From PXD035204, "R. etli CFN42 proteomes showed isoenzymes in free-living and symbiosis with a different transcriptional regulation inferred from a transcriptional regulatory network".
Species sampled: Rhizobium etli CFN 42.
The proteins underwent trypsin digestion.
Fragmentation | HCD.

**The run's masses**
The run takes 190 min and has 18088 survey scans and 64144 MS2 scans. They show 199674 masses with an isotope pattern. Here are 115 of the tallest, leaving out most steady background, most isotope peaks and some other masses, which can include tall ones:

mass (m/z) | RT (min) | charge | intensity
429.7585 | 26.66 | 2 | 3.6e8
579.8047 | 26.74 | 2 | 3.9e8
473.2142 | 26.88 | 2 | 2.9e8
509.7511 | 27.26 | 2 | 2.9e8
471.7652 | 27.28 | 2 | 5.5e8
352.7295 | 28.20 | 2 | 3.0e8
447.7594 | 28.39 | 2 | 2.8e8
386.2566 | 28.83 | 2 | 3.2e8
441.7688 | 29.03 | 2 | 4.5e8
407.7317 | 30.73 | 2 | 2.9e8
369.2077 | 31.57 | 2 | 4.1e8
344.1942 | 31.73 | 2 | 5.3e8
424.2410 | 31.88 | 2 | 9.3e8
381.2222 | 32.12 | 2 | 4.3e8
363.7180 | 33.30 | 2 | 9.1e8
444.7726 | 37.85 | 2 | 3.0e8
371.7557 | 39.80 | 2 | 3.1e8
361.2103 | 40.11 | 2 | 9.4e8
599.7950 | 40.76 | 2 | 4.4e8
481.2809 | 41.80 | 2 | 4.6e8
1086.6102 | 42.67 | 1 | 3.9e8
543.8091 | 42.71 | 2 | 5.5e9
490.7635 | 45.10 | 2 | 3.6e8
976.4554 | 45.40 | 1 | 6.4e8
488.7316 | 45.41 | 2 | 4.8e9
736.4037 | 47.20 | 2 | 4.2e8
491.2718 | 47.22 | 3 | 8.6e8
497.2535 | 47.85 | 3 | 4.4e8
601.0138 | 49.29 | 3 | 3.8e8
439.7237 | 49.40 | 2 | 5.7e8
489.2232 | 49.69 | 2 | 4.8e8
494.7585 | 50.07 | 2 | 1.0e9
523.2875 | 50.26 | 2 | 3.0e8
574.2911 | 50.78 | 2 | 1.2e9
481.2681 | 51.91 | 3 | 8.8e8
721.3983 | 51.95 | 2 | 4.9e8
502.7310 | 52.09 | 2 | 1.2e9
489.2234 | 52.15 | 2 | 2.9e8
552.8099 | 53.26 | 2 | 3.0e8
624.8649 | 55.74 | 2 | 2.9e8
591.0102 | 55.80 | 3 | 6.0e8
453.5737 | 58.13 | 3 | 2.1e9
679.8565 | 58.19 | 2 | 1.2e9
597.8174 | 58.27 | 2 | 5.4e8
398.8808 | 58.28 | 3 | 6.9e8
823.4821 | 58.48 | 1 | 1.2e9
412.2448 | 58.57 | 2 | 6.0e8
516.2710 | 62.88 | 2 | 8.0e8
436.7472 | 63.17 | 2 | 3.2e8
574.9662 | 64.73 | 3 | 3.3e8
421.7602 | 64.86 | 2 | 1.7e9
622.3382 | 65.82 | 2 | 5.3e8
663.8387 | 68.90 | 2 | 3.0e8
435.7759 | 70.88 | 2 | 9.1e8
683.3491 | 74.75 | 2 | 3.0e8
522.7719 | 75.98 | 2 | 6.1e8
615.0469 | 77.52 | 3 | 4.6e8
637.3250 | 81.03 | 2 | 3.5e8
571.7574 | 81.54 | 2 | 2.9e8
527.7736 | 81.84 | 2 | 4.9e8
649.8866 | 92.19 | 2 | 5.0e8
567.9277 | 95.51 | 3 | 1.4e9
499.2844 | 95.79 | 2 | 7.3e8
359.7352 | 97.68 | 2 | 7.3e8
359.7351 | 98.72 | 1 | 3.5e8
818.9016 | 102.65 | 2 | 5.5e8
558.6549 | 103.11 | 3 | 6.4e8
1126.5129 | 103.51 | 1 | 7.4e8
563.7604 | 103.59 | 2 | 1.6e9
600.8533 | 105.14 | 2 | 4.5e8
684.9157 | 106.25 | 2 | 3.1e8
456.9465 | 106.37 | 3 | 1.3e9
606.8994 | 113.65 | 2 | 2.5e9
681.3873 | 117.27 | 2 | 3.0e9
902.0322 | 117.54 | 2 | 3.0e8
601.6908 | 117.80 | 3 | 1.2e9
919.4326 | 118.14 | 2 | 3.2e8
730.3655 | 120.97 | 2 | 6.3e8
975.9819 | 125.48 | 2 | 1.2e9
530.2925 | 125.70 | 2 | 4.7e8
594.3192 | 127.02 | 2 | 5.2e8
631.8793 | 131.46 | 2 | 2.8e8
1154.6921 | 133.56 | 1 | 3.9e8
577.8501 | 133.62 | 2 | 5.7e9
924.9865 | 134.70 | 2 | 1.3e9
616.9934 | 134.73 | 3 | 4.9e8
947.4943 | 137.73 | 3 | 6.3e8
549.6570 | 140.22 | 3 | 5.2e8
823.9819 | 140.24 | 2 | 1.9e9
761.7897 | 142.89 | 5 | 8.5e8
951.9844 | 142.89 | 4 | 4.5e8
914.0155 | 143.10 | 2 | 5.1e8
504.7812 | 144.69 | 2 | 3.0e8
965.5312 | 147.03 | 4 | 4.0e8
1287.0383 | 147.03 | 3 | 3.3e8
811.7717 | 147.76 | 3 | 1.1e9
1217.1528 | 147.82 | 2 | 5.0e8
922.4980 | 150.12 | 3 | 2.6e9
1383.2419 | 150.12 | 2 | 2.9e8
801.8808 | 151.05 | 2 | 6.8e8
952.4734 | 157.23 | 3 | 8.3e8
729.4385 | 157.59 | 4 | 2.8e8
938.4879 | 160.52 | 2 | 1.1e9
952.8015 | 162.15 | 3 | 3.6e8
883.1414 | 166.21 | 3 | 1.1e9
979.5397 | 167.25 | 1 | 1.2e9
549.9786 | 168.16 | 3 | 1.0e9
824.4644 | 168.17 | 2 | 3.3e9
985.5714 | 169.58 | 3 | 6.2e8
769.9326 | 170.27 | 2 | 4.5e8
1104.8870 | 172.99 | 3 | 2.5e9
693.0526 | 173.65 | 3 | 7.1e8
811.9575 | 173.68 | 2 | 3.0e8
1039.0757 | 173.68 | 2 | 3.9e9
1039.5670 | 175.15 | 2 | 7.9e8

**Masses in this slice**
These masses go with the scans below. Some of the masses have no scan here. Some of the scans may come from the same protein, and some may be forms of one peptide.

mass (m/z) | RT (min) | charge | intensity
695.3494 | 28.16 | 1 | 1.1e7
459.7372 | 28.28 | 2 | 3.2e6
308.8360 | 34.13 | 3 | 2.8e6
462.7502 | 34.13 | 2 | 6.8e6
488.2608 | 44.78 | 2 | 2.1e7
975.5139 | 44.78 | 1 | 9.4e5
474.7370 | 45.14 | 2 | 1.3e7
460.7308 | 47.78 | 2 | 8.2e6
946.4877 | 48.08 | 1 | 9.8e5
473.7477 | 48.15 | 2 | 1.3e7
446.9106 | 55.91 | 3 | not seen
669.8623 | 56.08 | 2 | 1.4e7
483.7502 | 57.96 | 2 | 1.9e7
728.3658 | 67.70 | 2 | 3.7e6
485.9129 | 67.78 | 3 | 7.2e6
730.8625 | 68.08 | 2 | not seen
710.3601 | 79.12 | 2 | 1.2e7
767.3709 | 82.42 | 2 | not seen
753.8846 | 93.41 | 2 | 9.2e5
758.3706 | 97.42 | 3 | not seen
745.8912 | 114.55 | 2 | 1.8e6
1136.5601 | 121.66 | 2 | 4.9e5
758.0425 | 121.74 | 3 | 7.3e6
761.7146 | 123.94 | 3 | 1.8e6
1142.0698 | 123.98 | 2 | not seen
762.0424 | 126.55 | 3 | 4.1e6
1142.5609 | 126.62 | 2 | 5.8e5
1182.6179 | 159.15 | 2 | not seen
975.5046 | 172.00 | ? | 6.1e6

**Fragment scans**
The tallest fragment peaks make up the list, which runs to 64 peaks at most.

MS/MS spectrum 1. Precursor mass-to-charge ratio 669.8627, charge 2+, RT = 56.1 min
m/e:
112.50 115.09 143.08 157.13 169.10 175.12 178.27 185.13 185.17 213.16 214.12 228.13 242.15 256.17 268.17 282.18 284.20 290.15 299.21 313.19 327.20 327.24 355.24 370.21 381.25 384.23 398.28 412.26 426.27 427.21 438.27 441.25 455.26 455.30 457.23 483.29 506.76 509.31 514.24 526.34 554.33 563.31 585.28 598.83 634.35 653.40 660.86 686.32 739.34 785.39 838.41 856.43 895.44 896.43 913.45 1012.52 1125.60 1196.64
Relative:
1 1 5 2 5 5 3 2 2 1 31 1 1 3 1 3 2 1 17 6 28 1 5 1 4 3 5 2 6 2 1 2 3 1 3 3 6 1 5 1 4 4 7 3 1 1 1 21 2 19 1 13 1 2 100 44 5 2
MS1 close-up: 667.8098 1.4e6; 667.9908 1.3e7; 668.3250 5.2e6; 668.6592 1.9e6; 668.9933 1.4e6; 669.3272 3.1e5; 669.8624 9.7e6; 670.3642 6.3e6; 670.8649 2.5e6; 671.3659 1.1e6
First choice: AAALVGAVTASHDR 99%
Protein: Hypothetical conserved protein (RHE_CH02340, Q2K7R6)
Matched peaks: 115.09: a2 | 143.08: b2 | 157.13: int. AL-CO | 175.12: y1 | 185.13: int. AL | 185.17: int. LV-CO | 213.16: int. LV | 214.12: b3 | 228.13: int. VGA | 256.17: int. AAL | 284.20: int. ALV | 290.15: y2 | 299.21: a4 | 327.20: b4 | 355.24: int. AALV | 398.28: a5 | 426.27: b5 | 427.21: y3 | 455.30: a6 | 457.23: y9^2 | 483.29: b6 | 506.76: y10^2 | 514.24: y4 | 526.34: a7 | 554.33: b7 | 563.31: y11^2 | 585.28: y5 | 598.83: y12^2 | 634.35: y13^2 | 653.40: b8 | 660.86: prec-H2O^2 | 686.32: y6 | 785.39: y7 | 856.43: y8 | 895.44: y9-H2O | 896.43: y9-NH3 | 913.45: y9 | 1012.52: y10 | 1125.60: y11 | 1196.64: y12

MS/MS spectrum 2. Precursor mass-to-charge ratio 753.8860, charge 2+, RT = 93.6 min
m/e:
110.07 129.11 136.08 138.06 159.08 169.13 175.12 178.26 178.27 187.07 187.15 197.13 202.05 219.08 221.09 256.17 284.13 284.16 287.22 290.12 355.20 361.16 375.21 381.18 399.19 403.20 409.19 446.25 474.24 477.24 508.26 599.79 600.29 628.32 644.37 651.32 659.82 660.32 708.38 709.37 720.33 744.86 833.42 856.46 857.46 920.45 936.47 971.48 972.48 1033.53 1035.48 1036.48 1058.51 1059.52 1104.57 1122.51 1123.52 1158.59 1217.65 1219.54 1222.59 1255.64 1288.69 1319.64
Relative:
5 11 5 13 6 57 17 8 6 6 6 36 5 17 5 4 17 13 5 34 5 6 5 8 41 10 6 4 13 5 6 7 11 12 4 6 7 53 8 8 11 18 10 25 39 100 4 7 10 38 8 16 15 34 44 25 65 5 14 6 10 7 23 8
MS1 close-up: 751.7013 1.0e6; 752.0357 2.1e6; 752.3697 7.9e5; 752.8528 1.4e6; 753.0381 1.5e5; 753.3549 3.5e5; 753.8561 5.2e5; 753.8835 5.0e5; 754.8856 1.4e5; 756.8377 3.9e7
First choice: AM(ox)ALAISLNESQSR 99%
Protein: Hypothetical conserved protein (RHE_CH02340, Q2K7R6)
Matched peaks: 175.12: y1 | 219.08: b2 | 256.17: int. ALA | 290.12: b3 | 375.21: a4 | 403.20: b4 | 446.25: a5 | 474.24: b5 | 477.24: y4 | 720.33: y6 | 833.42: y7 | 920.45: y8 | 1033.53: y9 | 1104.57: y10 | 1217.65: y11 | 1288.69: y12
Probably co-isolated: GEPVSDPDSIVSM(ox)R (2+), giving 187.07: b2 | 284.13: b3 | 409.19: y3 | 508.26: y4 | 708.38: y6 | 1035.48: y9 | 1122.51: y10

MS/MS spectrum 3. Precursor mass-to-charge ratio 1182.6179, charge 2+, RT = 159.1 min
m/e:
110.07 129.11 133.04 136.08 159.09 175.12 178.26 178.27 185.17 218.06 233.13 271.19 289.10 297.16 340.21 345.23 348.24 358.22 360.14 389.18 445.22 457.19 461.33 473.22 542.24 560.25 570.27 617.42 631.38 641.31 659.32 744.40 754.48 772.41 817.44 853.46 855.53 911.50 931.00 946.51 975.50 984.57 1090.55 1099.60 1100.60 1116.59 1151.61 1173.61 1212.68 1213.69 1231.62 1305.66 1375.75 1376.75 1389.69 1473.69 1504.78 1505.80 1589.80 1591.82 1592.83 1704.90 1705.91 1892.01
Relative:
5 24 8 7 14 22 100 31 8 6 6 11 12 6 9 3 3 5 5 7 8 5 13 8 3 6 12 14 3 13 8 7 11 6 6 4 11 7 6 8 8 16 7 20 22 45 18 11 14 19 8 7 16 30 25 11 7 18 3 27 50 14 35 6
First choice: no confident match

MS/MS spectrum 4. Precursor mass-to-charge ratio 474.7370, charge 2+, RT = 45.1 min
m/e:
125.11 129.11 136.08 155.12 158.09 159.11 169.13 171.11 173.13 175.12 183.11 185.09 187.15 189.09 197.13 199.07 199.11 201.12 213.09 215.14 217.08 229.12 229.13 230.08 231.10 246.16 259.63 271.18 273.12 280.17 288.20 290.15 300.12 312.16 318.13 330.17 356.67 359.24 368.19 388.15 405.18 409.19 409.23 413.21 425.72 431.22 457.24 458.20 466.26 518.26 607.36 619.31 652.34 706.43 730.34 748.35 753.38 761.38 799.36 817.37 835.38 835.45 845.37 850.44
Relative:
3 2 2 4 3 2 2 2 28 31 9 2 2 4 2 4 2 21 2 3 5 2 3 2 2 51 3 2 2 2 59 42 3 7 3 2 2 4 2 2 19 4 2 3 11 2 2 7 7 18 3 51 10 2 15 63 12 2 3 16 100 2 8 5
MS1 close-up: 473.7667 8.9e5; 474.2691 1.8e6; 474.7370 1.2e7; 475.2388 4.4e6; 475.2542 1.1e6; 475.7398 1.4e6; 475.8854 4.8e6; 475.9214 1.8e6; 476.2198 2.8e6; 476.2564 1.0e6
First choice: LSETLDDR 99%
Protein: Hypothetical conserved protein (RHE_CH02340, Q2K7R6)
Matched peaks: 158.09: y1-NH3 | 173.13: a2 | 175.12: y1 | 183.11: b2-H2O | 187.15: int. TL-CO | 189.09: int. SE-CO | 199.07: int. SE-H2O | 201.12: b2 | 213.09: int. ET-H2O | 215.14: int. TL | 217.08: int. SE | 229.12: int. LD | 231.10: int. ET | 259.63: y4^2 | 273.12: y2-NH3 | 290.15: y2 | 300.12: int. SET-H2O | 312.16: b3-H2O | 318.13: int. SET | 330.17: b3 | 388.15: y3-NH3 | 405.18: y3 | 409.19: y7-H2O^2 | 413.21: b4-H2O | 431.22: b4 | 518.26: y4 | 619.31: y5 | 730.34: y6-H2O | 748.35: y6 | 817.37: y7-H2O | 835.38: y7
Probably co-isolated: VPTWGPHR (2+), giving 197.13: b2 | 409.23: y3 | 466.26: y4 | 652.34: y5 | 753.38: y6 | 850.44: y7

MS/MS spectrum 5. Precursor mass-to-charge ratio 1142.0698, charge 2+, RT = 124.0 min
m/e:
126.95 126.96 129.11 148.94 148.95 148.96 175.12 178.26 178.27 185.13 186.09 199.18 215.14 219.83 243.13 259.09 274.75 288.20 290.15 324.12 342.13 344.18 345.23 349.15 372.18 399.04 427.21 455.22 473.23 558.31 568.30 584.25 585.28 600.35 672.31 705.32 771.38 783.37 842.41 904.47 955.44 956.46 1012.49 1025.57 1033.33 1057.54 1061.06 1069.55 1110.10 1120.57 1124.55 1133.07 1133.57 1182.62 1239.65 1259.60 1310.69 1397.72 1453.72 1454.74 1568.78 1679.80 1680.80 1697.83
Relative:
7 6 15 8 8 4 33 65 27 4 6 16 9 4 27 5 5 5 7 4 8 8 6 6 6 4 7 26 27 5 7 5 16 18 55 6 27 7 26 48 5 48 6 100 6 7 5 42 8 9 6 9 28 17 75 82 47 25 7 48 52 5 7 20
First choice: IEETLENGSAGLLNAVSGTHDR 99%
Protein: Hypothetical conserved protein (RHE_CH02340, Q2K7R6)
Matched peaks: 175.12: y1 | 186.09: int. NA | 215.14: a2 | 243.13: b2 | 259.09: int. EE | 290.15: y2 | 344.18: a3 | 372.18: b3 | 427.21: y3 | 455.22: b4-H2O | 473.23: b4 | 568.30: b5-H2O | 585.28: y5 | 672.31: y6 | 771.38: y7 | 842.41: y8 | 955.44: b9-H2O | 956.46: y9 | 1012.49: y20-NH3^2 | 1069.55: y10 | 1133.07: prec-H2O^2 | 1182.62: y11 | 1239.65: y12 | 1310.69: y13 | 1397.72: y14 | 1454.74: y15 | 1568.78: y16 | 1680.80: y17-NH3 | 1697.83: y17

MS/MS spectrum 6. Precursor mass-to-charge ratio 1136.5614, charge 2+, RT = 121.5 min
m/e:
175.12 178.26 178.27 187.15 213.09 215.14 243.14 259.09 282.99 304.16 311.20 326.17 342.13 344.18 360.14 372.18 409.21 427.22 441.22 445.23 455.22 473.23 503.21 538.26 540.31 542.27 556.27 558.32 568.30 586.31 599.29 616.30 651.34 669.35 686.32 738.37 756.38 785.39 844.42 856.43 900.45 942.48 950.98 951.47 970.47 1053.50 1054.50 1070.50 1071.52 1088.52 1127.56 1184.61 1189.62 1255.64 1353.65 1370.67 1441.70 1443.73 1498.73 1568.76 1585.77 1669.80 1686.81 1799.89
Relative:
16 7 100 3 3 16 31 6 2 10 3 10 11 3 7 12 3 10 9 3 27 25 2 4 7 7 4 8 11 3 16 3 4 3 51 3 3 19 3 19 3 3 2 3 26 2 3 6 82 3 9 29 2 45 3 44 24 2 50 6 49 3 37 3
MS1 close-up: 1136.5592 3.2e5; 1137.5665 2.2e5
First choice: LEETLTSGADAITNAVSGTHER 99%
Protein: Hypothetical conserved protein (RHE_CH02340, Q2K7R6)
Matched peaks: 175.12: y1 | 215.14: a2 | 243.14: b2 | 259.09: int. EE | 304.16: y2 | 342.13: int. EET-H2O | 344.18: a3 | 360.14: int. EET | 372.18: b3 | 441.22: y3 | 445.23: a4 | 455.22: b4-H2O | 473.23: b4 | 542.27: y4 | 558.32: a5 | 568.30: b5-H2O | 586.31: b5 | 599.29: y5 | 669.35: b6-H2O | 686.32: y6 | 756.38: b7-H2O | 785.39: y7 | 856.43: y8 | 900.45: y18^2 | 950.98: y19^2 | 970.47: y9 | 1053.50: y10-H2O | 1054.50: y10-NH3 | 1070.50: b11-H2O | 1071.52: y10 | 1088.52: b11 | 1127.56: prec-H2O^2 | 1184.61: y11 | 1255.64: y12 | 1353.65: y13-NH3 | 1370.67: y13 | 1441.70: y14 | 1498.73: y15 | 1585.77: y16 | 1669.80: y17-NH3 | 1686.81: y17 | 1799.89: y18

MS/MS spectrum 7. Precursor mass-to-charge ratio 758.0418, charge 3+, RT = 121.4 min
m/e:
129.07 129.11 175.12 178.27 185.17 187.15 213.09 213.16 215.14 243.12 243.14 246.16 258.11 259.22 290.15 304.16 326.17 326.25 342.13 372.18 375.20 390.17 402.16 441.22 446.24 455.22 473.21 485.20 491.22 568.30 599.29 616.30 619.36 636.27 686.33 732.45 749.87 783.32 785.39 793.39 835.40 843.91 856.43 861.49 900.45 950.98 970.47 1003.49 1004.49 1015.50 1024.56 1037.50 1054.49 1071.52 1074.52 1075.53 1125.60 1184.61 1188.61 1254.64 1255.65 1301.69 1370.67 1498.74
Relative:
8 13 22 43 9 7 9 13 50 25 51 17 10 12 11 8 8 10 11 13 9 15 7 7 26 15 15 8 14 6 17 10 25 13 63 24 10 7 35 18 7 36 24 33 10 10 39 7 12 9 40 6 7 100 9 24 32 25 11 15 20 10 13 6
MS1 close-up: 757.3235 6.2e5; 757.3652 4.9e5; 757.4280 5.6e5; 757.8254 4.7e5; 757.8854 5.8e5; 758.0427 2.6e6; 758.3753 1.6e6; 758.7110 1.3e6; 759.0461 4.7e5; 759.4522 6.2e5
The same neutral mass as scan 6, at another charge and at about the same time. Recurring here: that scan's y9, y10, y11, y12, y13, y15, y18^2 and y19^2.
First choice: LEETLTSGADAITNAVSGTHER 99%
Protein: Hypothetical conserved protein (RHE_CH02340, Q2K7R6)
Matched peaks: 129.07: int. GA | 175.12: y1 | 215.14: a2 | 243.14: b2 | 258.11: int. ADA | 304.16: y2 | 372.18: b3 | 441.22: y3 | 455.22: b4-H2O | 568.30: b5-H2O | 599.29: y5 | 686.33: y6 | 749.87: y15^2 | 785.39: y7 | 793.39: y16^2 | 835.40: y17-NH3^2 | 843.91: y17^2 | 856.43: y8 | 900.45: y18^2 | 950.98: y19^2 | 970.47: y9 | 1015.50: y20^2 | 1054.49: y10-NH3 | 1071.52: y10 | 1184.61: y11 | 1255.65: y12 | 1370.67: y13 | 1498.74: y15

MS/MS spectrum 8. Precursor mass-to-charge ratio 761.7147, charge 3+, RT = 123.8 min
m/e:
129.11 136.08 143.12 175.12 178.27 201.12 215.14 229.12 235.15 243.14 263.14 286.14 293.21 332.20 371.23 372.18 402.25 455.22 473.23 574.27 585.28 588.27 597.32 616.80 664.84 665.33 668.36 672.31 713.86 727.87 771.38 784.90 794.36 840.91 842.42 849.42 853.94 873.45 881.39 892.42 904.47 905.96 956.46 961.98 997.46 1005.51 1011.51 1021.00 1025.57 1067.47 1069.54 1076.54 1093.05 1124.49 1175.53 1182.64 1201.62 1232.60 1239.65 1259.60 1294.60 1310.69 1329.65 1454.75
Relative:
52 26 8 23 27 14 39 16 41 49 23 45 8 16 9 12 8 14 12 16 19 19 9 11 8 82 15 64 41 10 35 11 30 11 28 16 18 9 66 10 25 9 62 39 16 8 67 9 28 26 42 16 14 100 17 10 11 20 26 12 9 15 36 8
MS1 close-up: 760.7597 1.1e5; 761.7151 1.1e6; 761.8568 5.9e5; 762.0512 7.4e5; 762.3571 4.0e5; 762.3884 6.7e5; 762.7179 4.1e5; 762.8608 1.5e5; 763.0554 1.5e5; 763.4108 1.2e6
Same neutral mass as scan 5, in a different charge state and at about the same time. Shared peaks include scan 5's y7, y8, y9, y10, y11, y12, y13 and y15.
First choice: IEETLENGSAGLLNAVSGTHDR 99%
Protein: Hypothetical conserved protein (RHE_CH02340, Q2K7R6)
Matched peaks: 175.12: y1 | 215.14: a2 | 243.14: b2 | 372.18: b3 | 455.22: b4-H2O | 473.23: b4 | 585.28: y5 | 672.31: y6 | 727.87: y15^2 | 771.38: y7 | 784.90: y16^2 | 840.91: y17-NH3^2 | 842.42: y8 | 849.42: y17^2 | 905.96: y18^2 | 956.46: y9 | 1021.00: y20^2 | 1069.54: y10 | 1182.64: y11 | 1239.65: y12 | 1310.69: y13 | 1454.75: y15

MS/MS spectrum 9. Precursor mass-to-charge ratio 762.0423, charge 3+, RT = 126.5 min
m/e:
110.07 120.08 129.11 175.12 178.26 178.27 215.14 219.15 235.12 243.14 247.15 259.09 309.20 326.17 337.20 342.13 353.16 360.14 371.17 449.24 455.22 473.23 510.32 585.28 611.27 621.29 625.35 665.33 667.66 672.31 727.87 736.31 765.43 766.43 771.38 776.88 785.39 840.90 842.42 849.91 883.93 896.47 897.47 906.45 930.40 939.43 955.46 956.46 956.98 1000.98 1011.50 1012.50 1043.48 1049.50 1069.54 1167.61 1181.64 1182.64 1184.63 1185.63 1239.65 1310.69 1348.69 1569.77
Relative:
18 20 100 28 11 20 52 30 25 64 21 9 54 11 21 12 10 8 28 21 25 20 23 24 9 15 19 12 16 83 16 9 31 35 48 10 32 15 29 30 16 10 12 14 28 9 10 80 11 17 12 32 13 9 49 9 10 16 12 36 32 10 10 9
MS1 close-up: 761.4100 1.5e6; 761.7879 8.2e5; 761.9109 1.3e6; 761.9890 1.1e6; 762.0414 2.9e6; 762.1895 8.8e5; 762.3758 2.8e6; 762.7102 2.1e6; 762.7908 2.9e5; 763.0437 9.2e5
Against scan 5, this peptide measures about 0.98 Da heavier. The peaks in common include that scan's y6, y7, y8, y9, y10, y11, y12 and y13. Moved by the same mass: that scan's y16 to 1569.77.
First choice: IEETLEN(deam)GSAGLLNAVSGTHDR 99%
Protein: Hypothetical conserved protein (RHE_CH02340, Q2K7R6)
Matched peaks: 110.07: immonium H | 175.12: y1 | 215.14: a2 | 243.14: b2 | 259.09: int. EE | 342.13: int. EET-H2O | 360.14: int. EET | 455.22: b4-H2O | 473.23: b4 | 585.28: y5 | 672.31: y6 | 727.87: y15^2 | 771.38: y7 | 776.88: y16-NH3^2 | 785.39: y16^2 | 840.90: y17-H2O^2 | 842.42: y8 | 849.91: y17^2 | 906.45: y18^2 | 939.43: y9-NH3 | 956.46: y9 | 956.98: y19^2 | 1012.50: y20-H2O^2 | 1069.54: y10 | 1182.64: y11 | 1239.65: y12 | 1310.69: y13 | 1569.77: y16

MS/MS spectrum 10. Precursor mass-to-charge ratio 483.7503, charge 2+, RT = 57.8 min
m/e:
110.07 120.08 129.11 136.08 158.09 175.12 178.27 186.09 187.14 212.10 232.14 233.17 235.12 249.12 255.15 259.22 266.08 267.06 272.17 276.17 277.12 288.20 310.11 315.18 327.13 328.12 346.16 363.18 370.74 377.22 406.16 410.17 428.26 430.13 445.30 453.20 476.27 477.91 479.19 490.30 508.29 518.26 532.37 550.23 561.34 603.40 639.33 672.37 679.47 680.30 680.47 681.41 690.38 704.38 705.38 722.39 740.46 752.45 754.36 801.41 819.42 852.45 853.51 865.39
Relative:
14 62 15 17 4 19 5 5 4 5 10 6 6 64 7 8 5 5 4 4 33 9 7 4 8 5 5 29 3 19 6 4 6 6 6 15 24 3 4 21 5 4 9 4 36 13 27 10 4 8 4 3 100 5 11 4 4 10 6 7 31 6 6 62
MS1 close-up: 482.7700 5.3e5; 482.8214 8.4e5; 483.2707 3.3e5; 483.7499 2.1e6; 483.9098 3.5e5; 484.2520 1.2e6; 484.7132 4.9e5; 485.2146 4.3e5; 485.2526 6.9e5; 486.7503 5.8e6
First choice: FEEALTTR 99%
Protein: Hypothetical conserved protein (RHE_CH02340, Q2K7R6)
Matched peaks: 120.08: immonium F | 158.09: y1-NH3 | 175.12: y1 | 249.12: a2 | 276.17: y2 | 277.12: b2 | 377.22: y3 | 406.16: b3 | 490.30: y4 | 561.34: y5 | 672.37: y6-H2O | 690.38: y6 | 801.41: y7-H2O | 819.42: y7

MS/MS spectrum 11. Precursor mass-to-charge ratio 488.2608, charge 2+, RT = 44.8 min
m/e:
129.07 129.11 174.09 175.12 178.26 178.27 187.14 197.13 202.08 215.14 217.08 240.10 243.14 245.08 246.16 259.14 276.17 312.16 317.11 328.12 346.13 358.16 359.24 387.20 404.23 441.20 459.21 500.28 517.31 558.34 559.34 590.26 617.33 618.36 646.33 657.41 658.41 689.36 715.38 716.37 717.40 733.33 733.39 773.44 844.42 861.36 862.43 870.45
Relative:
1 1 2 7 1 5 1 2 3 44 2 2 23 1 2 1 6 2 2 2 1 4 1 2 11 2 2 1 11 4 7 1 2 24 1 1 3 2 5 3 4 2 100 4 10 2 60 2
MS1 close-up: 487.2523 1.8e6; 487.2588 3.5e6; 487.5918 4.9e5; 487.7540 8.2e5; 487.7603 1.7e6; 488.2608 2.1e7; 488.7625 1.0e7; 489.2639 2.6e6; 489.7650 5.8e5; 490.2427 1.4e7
First choice: IEDTLQTR 99%
Protein: Hypothetical conserved protein (RHE_CH02340, Q2K7R6)
Matched peaks: 175.12: y1 | 215.14: a2 | 217.08: int. DT | 243.14: b2 | 245.08: int. ED | 259.14: y2-NH3 | 276.17: y2 | 328.12: int. EDT-H2O | 346.13: int. EDT | 358.16: b3 | 387.20: y3-NH3 | 404.23: y3 | 441.20: b4-H2O | 459.21: b4 | 500.28: y4-NH3 | 517.31: y4 | 618.36: y5 | 715.38: y6-H2O | 733.39: y6 | 844.42: y7-H2O | 862.43: y7

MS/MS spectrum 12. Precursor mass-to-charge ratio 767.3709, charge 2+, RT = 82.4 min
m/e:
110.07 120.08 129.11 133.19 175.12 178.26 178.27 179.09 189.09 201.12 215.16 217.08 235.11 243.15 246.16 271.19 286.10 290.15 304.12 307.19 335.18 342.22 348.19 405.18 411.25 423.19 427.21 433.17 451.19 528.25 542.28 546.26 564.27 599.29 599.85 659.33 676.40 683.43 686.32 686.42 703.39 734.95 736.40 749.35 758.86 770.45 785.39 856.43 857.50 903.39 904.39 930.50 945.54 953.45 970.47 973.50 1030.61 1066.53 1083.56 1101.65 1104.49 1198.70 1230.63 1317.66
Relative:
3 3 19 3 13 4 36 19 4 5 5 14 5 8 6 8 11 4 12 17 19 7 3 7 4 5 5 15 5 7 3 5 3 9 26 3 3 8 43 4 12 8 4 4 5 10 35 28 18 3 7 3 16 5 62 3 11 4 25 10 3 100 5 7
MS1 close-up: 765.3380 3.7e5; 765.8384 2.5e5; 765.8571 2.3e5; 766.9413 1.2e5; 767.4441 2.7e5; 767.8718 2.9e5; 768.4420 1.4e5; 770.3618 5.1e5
First choice: SESFLNAVSATHDR 99%
Protein: Hypothetical conserved protein (RHE_CH02340, Q2K7R6)
Matched peaks: 110.07: immonium H | 120.08: immonium F | 175.12: y1 | 189.09: a2 | 217.08: b2 | 235.11: int. SF | 286.10: b3-H2O | 290.15: y2 | 304.12: b3 | 348.19: int. SFL | 423.19: a4 | 427.21: y3 | 433.17: b4-H2O | 451.19: b4 | 528.25: y4 | 542.28: y10^2 | 546.26: b5-H2O | 564.27: b5 | 599.29: y5 | 659.33: y12^2 | 686.32: y6 | 749.35: b7 | 758.86: prec-NH3^2 | 785.39: y7 | 856.43: y8 | 953.45: y9-NH3 | 970.47: y9 | 1066.53: y10-NH3 | 1083.56: y10 | 1230.63: y11 | 1317.66: y12

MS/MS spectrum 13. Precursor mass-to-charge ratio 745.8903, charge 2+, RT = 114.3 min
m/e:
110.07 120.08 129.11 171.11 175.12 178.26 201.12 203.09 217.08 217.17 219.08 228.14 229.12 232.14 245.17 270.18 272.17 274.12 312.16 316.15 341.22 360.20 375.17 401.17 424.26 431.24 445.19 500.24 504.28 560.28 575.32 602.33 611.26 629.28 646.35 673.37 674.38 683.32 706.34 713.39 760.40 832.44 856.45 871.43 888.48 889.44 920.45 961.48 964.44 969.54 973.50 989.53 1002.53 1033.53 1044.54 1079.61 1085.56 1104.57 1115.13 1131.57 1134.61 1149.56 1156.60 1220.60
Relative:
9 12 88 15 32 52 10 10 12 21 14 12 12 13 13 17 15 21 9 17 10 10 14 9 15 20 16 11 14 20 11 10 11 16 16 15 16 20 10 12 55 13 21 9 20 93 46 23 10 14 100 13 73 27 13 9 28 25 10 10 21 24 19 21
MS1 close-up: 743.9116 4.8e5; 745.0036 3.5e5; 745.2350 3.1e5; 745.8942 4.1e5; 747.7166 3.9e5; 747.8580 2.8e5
First choice: IGVAM(ox)IESLEAQGR as its M+1 isotope 90%
Protein: cysteine synthase (cysK1, Q2KDD9)
Matched peaks: 171.11: b2 | 175.12: y1 | 228.14: int. GVA | 232.14: y2 | 270.18: b3 | 341.22: b4 | 360.20: y3 | 375.17: int. GVAM(ox) | 424.26: b5-CH4SO | 431.24: y4 | 560.28: y5 | 673.37: y6 | 713.39: prec-CH4SO^2 | 760.40: y7 | 871.43: y8-H2O | 889.44: y8 | 1002.53: y9 | 1085.56: y10-CH4SO | 1149.56: y10 | 1156.60: y11-CH4SO | 1220.60: y11

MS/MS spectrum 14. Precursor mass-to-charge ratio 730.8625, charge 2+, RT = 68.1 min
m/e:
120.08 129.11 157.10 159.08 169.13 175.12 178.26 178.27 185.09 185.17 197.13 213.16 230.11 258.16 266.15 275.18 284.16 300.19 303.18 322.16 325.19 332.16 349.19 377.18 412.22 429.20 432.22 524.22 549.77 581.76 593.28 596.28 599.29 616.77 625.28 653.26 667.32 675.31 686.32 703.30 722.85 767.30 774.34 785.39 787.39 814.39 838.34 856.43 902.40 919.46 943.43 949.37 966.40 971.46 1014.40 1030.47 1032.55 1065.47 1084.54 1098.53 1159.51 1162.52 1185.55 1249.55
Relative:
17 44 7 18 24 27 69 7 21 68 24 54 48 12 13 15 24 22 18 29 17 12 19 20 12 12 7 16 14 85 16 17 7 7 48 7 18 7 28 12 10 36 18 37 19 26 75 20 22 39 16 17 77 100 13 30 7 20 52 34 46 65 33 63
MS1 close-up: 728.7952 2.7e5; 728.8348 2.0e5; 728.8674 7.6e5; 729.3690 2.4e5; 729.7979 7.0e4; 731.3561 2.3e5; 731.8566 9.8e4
First choice: SAAFLDAVSGTHER 99%
Protein: Hypothetical conserved protein (RHE_CH02340, Q2K7R6) (or a close relative)
Matched peaks: 120.08: immonium F | 159.08: b2 | 175.12: y1 | 230.11: b3 | 349.19: a4 | 377.18: b4 | 599.29: y5 | 686.32: y6 | 785.39: y7 | 856.43: y8 | 919.46: b10 | 971.46: y9 | 1084.54: y10
Probably co-isolated: IVSPVQANESDM(ox)R (2+), giving 213.16: b2 | 300.19: b3 | 322.16: y2 | 524.22: y4 | 653.26: y5 | 767.30: y6 | 838.34: y7 | 966.40: y8 | 1065.47: y9 | 1162.52: y10 | 1249.55: y11

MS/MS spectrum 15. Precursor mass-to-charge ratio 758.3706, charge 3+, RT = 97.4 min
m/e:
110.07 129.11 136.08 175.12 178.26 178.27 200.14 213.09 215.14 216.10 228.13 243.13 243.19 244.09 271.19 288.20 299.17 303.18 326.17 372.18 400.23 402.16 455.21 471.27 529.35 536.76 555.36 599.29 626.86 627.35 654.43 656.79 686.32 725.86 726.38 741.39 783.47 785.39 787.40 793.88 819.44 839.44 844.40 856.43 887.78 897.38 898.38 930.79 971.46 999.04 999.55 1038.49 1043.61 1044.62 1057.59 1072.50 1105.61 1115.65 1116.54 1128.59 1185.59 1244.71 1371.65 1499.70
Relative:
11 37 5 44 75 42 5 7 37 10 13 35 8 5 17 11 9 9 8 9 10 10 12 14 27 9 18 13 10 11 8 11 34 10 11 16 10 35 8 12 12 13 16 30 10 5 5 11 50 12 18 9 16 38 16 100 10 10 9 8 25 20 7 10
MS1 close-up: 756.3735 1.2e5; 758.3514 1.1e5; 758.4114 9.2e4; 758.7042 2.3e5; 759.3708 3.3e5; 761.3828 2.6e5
Against scan 6, the neutral mass is about 0.98 Da heavier. The peaks in common include scan 6's b2, b3, y1, y5, y6, y7 and y8. Shifted by that mass: scan 6's y9 to 971.46, y10 to 1072.50, y11 to 1185.59, y13 to 1371.65, y15 to 1499.70.
First choice: LEETLTSGADAITN(deam)AVSGTHER 99%
Protein: Hypothetical conserved protein (RHE_CH02340, Q2K7R6)
Matched peaks: 110.07: immonium H | 175.12: y1 | 215.14: a2 | 216.10: int. SGA | 243.13: b2 | 244.09: int. GAD | 372.18: b3 | 455.21: b4-H2O | 536.76: y10^2 | 599.29: y5 | 686.32: y6 | 785.39: y7 | 793.88: y16^2 | 844.40: y17^2 | 856.43: y8 | 971.46: y9 | 1072.50: y10 | 1185.59: y11 | 1371.65: y13 | 1499.70: y15

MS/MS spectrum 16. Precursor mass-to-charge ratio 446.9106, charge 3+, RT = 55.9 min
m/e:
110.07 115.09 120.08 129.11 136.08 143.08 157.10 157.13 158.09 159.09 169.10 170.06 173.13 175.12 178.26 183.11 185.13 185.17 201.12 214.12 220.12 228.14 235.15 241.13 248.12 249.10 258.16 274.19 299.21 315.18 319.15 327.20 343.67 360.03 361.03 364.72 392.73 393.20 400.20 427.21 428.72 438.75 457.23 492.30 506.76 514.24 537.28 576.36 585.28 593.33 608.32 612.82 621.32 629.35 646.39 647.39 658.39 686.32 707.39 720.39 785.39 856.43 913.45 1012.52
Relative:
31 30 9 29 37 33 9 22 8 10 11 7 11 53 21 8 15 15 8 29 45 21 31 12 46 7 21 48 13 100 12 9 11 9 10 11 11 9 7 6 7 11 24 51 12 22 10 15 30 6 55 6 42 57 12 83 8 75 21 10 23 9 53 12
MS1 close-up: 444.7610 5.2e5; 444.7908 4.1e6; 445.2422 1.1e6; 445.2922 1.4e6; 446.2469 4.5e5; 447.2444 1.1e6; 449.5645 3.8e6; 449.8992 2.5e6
The same neutral mass as scan 1, in a different charge state and at about the same time. Shared peaks include that scan's y5, y6, y7, y8, y9, y9^2, y10 and y10^2.
First choice: AAALVGAVTASHDR 99%
Protein: Hypothetical conserved protein (RHE_CH02340, Q2K7R6)
Matched peaks: 110.07: immonium H | 115.09: a2 | 143.08: b2 | 158.09: y1-NH3 | 175.12: y1 | 214.12: b3 | 228.14: int. VGA | 299.21: a4 | 327.20: b4 | 343.67: y6^2 | 393.20: y7^2 | 427.21: y3 | 428.72: y8^2 | 457.23: y9^2 | 506.76: y10^2 | 514.24: y4 | 585.28: y5 | 686.32: y6 | 785.39: y7 | 856.43: y8 | 913.45: y9 | 1012.52: y10

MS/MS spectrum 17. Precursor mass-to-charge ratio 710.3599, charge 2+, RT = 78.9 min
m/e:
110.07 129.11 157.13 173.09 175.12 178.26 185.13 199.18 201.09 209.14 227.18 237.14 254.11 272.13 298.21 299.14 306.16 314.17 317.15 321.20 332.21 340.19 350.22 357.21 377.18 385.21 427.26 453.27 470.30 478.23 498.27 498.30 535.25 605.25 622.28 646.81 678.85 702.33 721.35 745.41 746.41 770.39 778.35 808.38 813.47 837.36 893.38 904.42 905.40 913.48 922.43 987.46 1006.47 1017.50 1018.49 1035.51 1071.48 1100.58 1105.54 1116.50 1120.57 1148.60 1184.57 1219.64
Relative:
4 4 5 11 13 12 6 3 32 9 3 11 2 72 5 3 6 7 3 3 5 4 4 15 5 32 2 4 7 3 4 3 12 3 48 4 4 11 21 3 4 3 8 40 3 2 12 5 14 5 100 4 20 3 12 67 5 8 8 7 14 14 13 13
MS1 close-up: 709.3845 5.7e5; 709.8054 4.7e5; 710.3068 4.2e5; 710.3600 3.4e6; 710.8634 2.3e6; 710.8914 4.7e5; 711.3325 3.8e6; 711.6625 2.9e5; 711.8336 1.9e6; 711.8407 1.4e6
First choice: AEALLNSVSGTSDR 99%
Protein: Hypothetical conserved protein (RHE_CH02340, Q2K7R6)
Matched peaks: 157.13: int. AL-CO | 173.09: a2 | 175.12: y1 | 185.13: int. AL | 199.18: int. LL-CO | 201.09: b2 | 227.18: int. LL | 254.11: b3-H2O | 272.13: b3 | 298.21: int. ALL | 357.21: a4 | 377.18: y3 | 385.21: b4 | 427.26: int. EALL | 470.30: a5 | 478.23: y4 | 498.30: b5 | 535.25: y5 | 605.25: y6-NH3 | 622.28: y6 | 721.35: y7 | 808.38: y8 | 904.42: y9-H2O | 905.40: y9-NH3 | 922.43: y9 | 1017.50: y10-H2O | 1018.49: y10-NH3 | 1035.51: y10 | 1148.60: y11 | 1219.64: y12
Probably co-isolated: EALRDAMAEEMR (2+), giving 306.16: y2 | 314.17: b3 | 837.36: y7 | 987.46: b9 | 1116.50: b10

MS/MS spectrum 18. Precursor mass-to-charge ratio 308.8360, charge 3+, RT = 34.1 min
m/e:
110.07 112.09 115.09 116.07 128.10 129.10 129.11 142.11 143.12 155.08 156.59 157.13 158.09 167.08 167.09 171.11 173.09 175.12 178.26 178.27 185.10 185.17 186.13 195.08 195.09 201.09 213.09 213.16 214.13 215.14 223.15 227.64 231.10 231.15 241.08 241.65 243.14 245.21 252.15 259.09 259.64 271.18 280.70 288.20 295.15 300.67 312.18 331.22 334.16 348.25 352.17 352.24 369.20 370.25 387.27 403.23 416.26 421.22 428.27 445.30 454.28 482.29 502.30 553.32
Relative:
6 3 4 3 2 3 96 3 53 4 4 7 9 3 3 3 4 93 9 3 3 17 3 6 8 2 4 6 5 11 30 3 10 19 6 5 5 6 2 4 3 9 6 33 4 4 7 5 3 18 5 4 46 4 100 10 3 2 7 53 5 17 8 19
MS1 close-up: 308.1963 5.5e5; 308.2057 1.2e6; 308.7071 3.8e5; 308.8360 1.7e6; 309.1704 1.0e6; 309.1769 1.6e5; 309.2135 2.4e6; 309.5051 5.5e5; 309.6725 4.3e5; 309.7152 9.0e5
First choice: LEEALGHR 50%; else IEEALGHR 50%
Protein: Hypothetical conserved protein (RHE_CH02340, Q2K7R6)
Matched peaks, taking the likeliest candidate: 110.07: immonium H | 112.09: immonium R-NH3 | 156.59: y2^2 | 158.09: y1-NH3 | 175.12: y1 | 185.10: y3^2 | 215.14: a2 | 241.65: y4^2 | 243.14: b2 | 295.15: y2-NH3 | 312.18: y2 | 352.17: y3-NH3 | 369.20: y3 | 482.29: y4 | 553.32: y5

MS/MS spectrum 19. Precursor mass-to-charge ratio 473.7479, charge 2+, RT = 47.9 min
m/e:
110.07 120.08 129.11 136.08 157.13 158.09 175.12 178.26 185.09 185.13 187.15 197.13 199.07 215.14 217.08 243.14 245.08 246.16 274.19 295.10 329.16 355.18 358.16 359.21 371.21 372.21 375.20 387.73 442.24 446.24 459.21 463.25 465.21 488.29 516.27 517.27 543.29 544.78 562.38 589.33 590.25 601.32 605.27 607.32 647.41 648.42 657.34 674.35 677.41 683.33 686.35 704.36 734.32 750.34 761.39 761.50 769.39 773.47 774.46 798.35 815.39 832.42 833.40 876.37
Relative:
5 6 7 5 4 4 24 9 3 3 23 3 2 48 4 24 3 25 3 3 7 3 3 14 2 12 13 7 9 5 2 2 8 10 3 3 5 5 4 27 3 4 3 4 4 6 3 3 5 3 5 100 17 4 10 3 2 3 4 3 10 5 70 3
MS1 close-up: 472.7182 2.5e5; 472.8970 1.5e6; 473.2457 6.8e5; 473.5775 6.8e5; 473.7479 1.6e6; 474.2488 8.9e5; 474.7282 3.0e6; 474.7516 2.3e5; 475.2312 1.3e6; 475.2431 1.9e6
First choice: IEDTLEAR 99%
Protein: Hypothetical conserved protein (RHE_CH02340, Q2K7R6)
Matched peaks: 158.09: y1-NH3 | 175.12: y1 | 199.07: int. DT-H2O | 215.14: a2 | 217.08: int. DT | 243.14: b2 | 245.08: int. ED | 246.16: y2 | 358.16: b3 | 375.20: y3 | 459.21: b4 | 488.29: y4 | 589.33: y5 | 683.33: b6-H2O | 686.35: y6-H2O | 704.36: y6 | 815.39: y7-H2O | 833.40: y7

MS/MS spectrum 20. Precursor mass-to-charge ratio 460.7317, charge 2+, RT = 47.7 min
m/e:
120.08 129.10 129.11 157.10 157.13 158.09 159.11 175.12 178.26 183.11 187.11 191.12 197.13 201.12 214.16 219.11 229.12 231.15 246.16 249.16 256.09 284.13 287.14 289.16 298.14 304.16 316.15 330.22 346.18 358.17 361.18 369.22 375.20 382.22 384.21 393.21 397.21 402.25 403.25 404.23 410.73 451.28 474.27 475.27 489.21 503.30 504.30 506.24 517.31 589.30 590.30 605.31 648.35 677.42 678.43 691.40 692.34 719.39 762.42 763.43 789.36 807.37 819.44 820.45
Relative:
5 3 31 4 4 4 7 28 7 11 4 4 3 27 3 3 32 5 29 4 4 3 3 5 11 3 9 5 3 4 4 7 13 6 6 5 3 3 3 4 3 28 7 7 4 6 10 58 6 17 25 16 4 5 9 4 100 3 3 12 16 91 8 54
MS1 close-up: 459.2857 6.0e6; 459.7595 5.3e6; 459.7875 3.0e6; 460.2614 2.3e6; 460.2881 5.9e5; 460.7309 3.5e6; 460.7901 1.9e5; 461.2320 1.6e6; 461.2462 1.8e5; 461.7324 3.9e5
First choice: IDSVMAER 99%
Protein: Hypothetical conserved protein (RHE_CH02340, Q2K7R6)
Matched peaks: 158.09: y1-NH3 | 159.11: int. SV-CO | 175.12: y1 | 187.11: int. SV | 201.12: a2 | 229.12: b2 | 287.14: y2-NH3 | 298.14: b3-H2O | 304.16: y2 | 316.15: b3 | 358.17: y3-NH3 | 375.20: y3 | 397.21: b4-H2O | 489.21: y4-NH3 | 506.24: y4 | 605.31: y5 | 692.34: y6 | 789.36: y7-H2O | 807.37: y7

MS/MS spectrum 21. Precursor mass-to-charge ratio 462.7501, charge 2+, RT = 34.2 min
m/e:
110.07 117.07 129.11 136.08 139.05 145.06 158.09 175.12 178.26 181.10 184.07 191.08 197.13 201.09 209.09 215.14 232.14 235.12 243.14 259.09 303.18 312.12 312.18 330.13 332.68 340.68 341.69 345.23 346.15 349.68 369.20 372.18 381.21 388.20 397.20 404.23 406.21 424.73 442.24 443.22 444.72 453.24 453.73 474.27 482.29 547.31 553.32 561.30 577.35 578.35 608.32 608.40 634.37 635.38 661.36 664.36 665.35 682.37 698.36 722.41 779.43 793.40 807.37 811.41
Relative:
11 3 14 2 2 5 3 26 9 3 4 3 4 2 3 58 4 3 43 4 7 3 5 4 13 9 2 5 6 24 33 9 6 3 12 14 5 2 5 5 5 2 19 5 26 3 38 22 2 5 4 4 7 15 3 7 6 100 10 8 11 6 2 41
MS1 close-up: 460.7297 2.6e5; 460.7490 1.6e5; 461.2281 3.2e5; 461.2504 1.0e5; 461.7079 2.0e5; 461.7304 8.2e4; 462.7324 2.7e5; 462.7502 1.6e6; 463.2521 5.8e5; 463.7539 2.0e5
First choice: LEEALGHR 50%; else IEEALGHR 50%
Protein: Hypothetical conserved protein (RHE_CH02340, Q2K7R6)
Matched peaks, taking the likeliest candidate: 110.07: immonium H | 158.09: y1-NH3 | 175.12: y1 | 201.09: int. EA | 215.14: a2 | 243.14: b2 | 259.09: int. EE | 312.12: int. EEA-H2O | 312.18: y2 | 330.13: int. EEA | 332.68: y6-H2O^2 | 341.69: y6^2 | 369.20: y3 | 372.18: b3 | 397.20: y7-H2O^2 | 406.21: y7^2 | 443.22: b4 | 482.29: y4 | 553.32: y5 | 664.36: y6-H2O | 665.35: y6-NH3 | 682.37: y6 | 793.40: y7-H2O | 811.41: y7

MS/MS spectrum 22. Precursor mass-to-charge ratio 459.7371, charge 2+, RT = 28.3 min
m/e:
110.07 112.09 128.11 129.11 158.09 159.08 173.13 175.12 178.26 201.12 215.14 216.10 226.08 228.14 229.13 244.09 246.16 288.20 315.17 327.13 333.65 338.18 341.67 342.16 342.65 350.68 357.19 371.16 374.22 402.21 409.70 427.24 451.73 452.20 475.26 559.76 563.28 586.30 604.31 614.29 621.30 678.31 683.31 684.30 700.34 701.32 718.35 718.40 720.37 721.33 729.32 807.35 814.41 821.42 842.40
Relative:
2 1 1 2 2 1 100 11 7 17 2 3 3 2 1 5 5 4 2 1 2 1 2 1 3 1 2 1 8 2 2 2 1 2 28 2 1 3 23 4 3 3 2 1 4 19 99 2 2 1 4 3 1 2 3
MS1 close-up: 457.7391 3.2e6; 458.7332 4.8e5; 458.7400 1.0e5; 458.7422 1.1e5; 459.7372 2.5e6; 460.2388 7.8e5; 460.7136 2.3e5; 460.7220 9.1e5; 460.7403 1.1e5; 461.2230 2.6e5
First choice: SLNETQAR 99%
Protein: Hypothetical conserved protein (RHE_CH02340, Q2K7R6)
Matched peaks: 112.09: immonium R-NH3 | 158.09: y1-NH3 | 173.13: a2 | 175.12: y1 | 201.12: b2 | 216.10: int. NE-CO | 226.08: int. NE-H2O | 228.14: int. LN | 229.13: y2-NH3 | 244.09: int. NE | 246.16: y2 | 315.17: b3 | 350.68: y6-H2O^2 | 357.19: y3-NH3 | 374.22: y3 | 475.26: y4 | 586.30: y5-H2O | 604.31: y5 | 700.34: y6-H2O | 701.32: y6-NH3 | 718.35: y6 | 814.41: y7-NH3

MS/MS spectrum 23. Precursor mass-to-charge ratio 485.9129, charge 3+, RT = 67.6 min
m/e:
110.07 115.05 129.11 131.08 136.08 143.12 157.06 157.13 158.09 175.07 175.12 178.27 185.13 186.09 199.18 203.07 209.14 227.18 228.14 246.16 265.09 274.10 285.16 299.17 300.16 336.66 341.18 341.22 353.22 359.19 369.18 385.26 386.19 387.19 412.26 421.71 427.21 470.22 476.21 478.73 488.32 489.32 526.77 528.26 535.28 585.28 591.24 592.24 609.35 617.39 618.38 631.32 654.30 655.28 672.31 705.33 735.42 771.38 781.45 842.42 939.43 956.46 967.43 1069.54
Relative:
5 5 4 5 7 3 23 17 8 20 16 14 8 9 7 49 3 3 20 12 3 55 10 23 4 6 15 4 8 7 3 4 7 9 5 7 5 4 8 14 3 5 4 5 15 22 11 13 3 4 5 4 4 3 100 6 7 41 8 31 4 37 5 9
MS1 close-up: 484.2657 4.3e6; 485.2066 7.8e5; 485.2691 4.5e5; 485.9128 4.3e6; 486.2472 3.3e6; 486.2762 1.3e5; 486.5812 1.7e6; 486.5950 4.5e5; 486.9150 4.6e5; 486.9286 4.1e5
First choice: SDAIINAVSGTHDR 99%
Protein: Hypothetical conserved protein (RHE_CH02340, Q2K7R6)
Matched peaks: 110.07: immonium H | 157.13: int. AI-CO | 158.09: y1-NH3 | 175.07: a2 | 175.12: y1 | 185.13: int. AI | 186.09: int. NA | 199.18: int. II-CO | 203.07: b2 | 227.18: int. II | 228.14: int. IN | 274.10: b3 | 285.16: int. NAV | 299.17: int. INA | 300.16: int. DAI | 336.66: y6^2 | 341.22: int. IIN | 359.19: a4 | 369.18: b4-H2O | 386.19: y7^2 | 387.19: b4 | 412.26: int. AIIN | 421.71: y8^2 | 427.21: y3 | 470.22: y9-NH3^2 | 478.73: y9^2 | 526.77: y10-NH3^2 | 528.26: y4 | 535.28: y10^2 | 585.28: y5 | 654.30: y6-H2O | 655.28: y6-NH3 | 672.31: y6 | 771.38: y7 | 842.42: y8 | 939.43: y9-NH3 | 956.46: y9 | 1069.54: y10

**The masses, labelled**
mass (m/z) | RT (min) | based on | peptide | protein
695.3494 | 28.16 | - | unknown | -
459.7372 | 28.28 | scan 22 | SLNETQAR | Hypothetical conserved protein (Q2K7R6)
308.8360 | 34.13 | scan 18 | LEEALGHR (I or L uncertain) | Hypothetical conserved protein (Q2K7R6)
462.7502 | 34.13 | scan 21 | LEEALGHR (I or L uncertain) | Hypothetical conserved protein (Q2K7R6)
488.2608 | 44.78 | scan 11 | IEDTLQTR | Hypothetical conserved protein (Q2K7R6)
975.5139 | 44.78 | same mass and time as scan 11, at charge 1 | IEDTLQTR | Hypothetical conserved protein (Q2K7R6)
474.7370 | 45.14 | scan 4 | LSETLDDR | Hypothetical conserved protein (Q2K7R6)
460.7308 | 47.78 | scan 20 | IDSVMAER | Hypothetical conserved protein (Q2K7R6)
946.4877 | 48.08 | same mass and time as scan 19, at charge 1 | IEDTLEAR | Hypothetical conserved protein (Q2K7R6)
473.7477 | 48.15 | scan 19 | IEDTLEAR | Hypothetical conserved protein (Q2K7R6)
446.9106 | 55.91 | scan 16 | AAALVGAVTASHDR | Hypothetical conserved protein (Q2K7R6)
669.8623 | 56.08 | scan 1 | AAALVGAVTASHDR | Hypothetical conserved protein (Q2K7R6)
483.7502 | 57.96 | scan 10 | FEEALTTR | Hypothetical conserved protein (Q2K7R6)
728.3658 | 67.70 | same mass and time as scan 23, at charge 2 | SDAIINAVSGTHDR | Hypothetical conserved protein (Q2K7R6)
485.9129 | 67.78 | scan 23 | SDAIINAVSGTHDR | Hypothetical conserved protein (Q2K7R6)
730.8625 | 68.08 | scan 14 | SAAFLDAVSGTHER | Hypothetical conserved protein (Q2K7R6) (or a close relative)
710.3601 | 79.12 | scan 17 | AEALLNSVSGTSDR | Hypothetical conserved protein (Q2K7R6)
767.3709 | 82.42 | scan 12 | SESFLNAVSATHDR | Hypothetical conserved protein (Q2K7R6)
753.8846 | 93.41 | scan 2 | AM(ox)ALAISLNESQSR | Hypothetical conserved protein (Q2K7R6)
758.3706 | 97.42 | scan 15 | LEETLTSGADAITN(deam)AVSGTHER | Hypothetical conserved protein (Q2K7R6)
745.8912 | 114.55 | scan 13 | IGVAM(ox)IESLEAQGR as its M+1 isotope | cysK1
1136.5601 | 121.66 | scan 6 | LEETLTSGADAITNAVSGTHER | Hypothetical conserved protein (Q2K7R6)
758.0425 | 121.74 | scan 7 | LEETLTSGADAITNAVSGTHER | Hypothetical conserved protein (Q2K7R6)
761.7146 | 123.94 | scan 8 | IEETLENGSAGLLNAVSGTHDR | Hypothetical conserved protein (Q2K7R6)
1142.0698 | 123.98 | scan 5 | IEETLENGSAGLLNAVSGTHDR | Hypothetical conserved protein (Q2K7R6)
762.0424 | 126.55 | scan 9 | IEETLEN(deam)GSAGLLNAVSGTHDR | Hypothetical conserved protein (Q2K7R6)
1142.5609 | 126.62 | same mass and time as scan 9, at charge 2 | IEETLEN(deam)GSAGLLNAVSGTHDR | Hypothetical conserved protein (Q2K7R6)
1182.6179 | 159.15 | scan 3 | unknown | -
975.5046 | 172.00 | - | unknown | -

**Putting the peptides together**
- Scans 1, 2, 4, 5, 6, 7, 8, 9, 10, 11, 12, 14, 15, 16, 17, 18, 19, 20, 21, 22 and 23: 15 peptides of Hypothetical conserved protein (RHE_CH02340, Q2K7R6). These scans cover residues 663-670, 685-706, 715-728, 737-750, 781-794, 817-838, 853-860, 905-912, 949-956, 1001-1022, 1037-1058 and 1081-1102 of its 2324 residues. 1 of the peptides could also come from a close relative.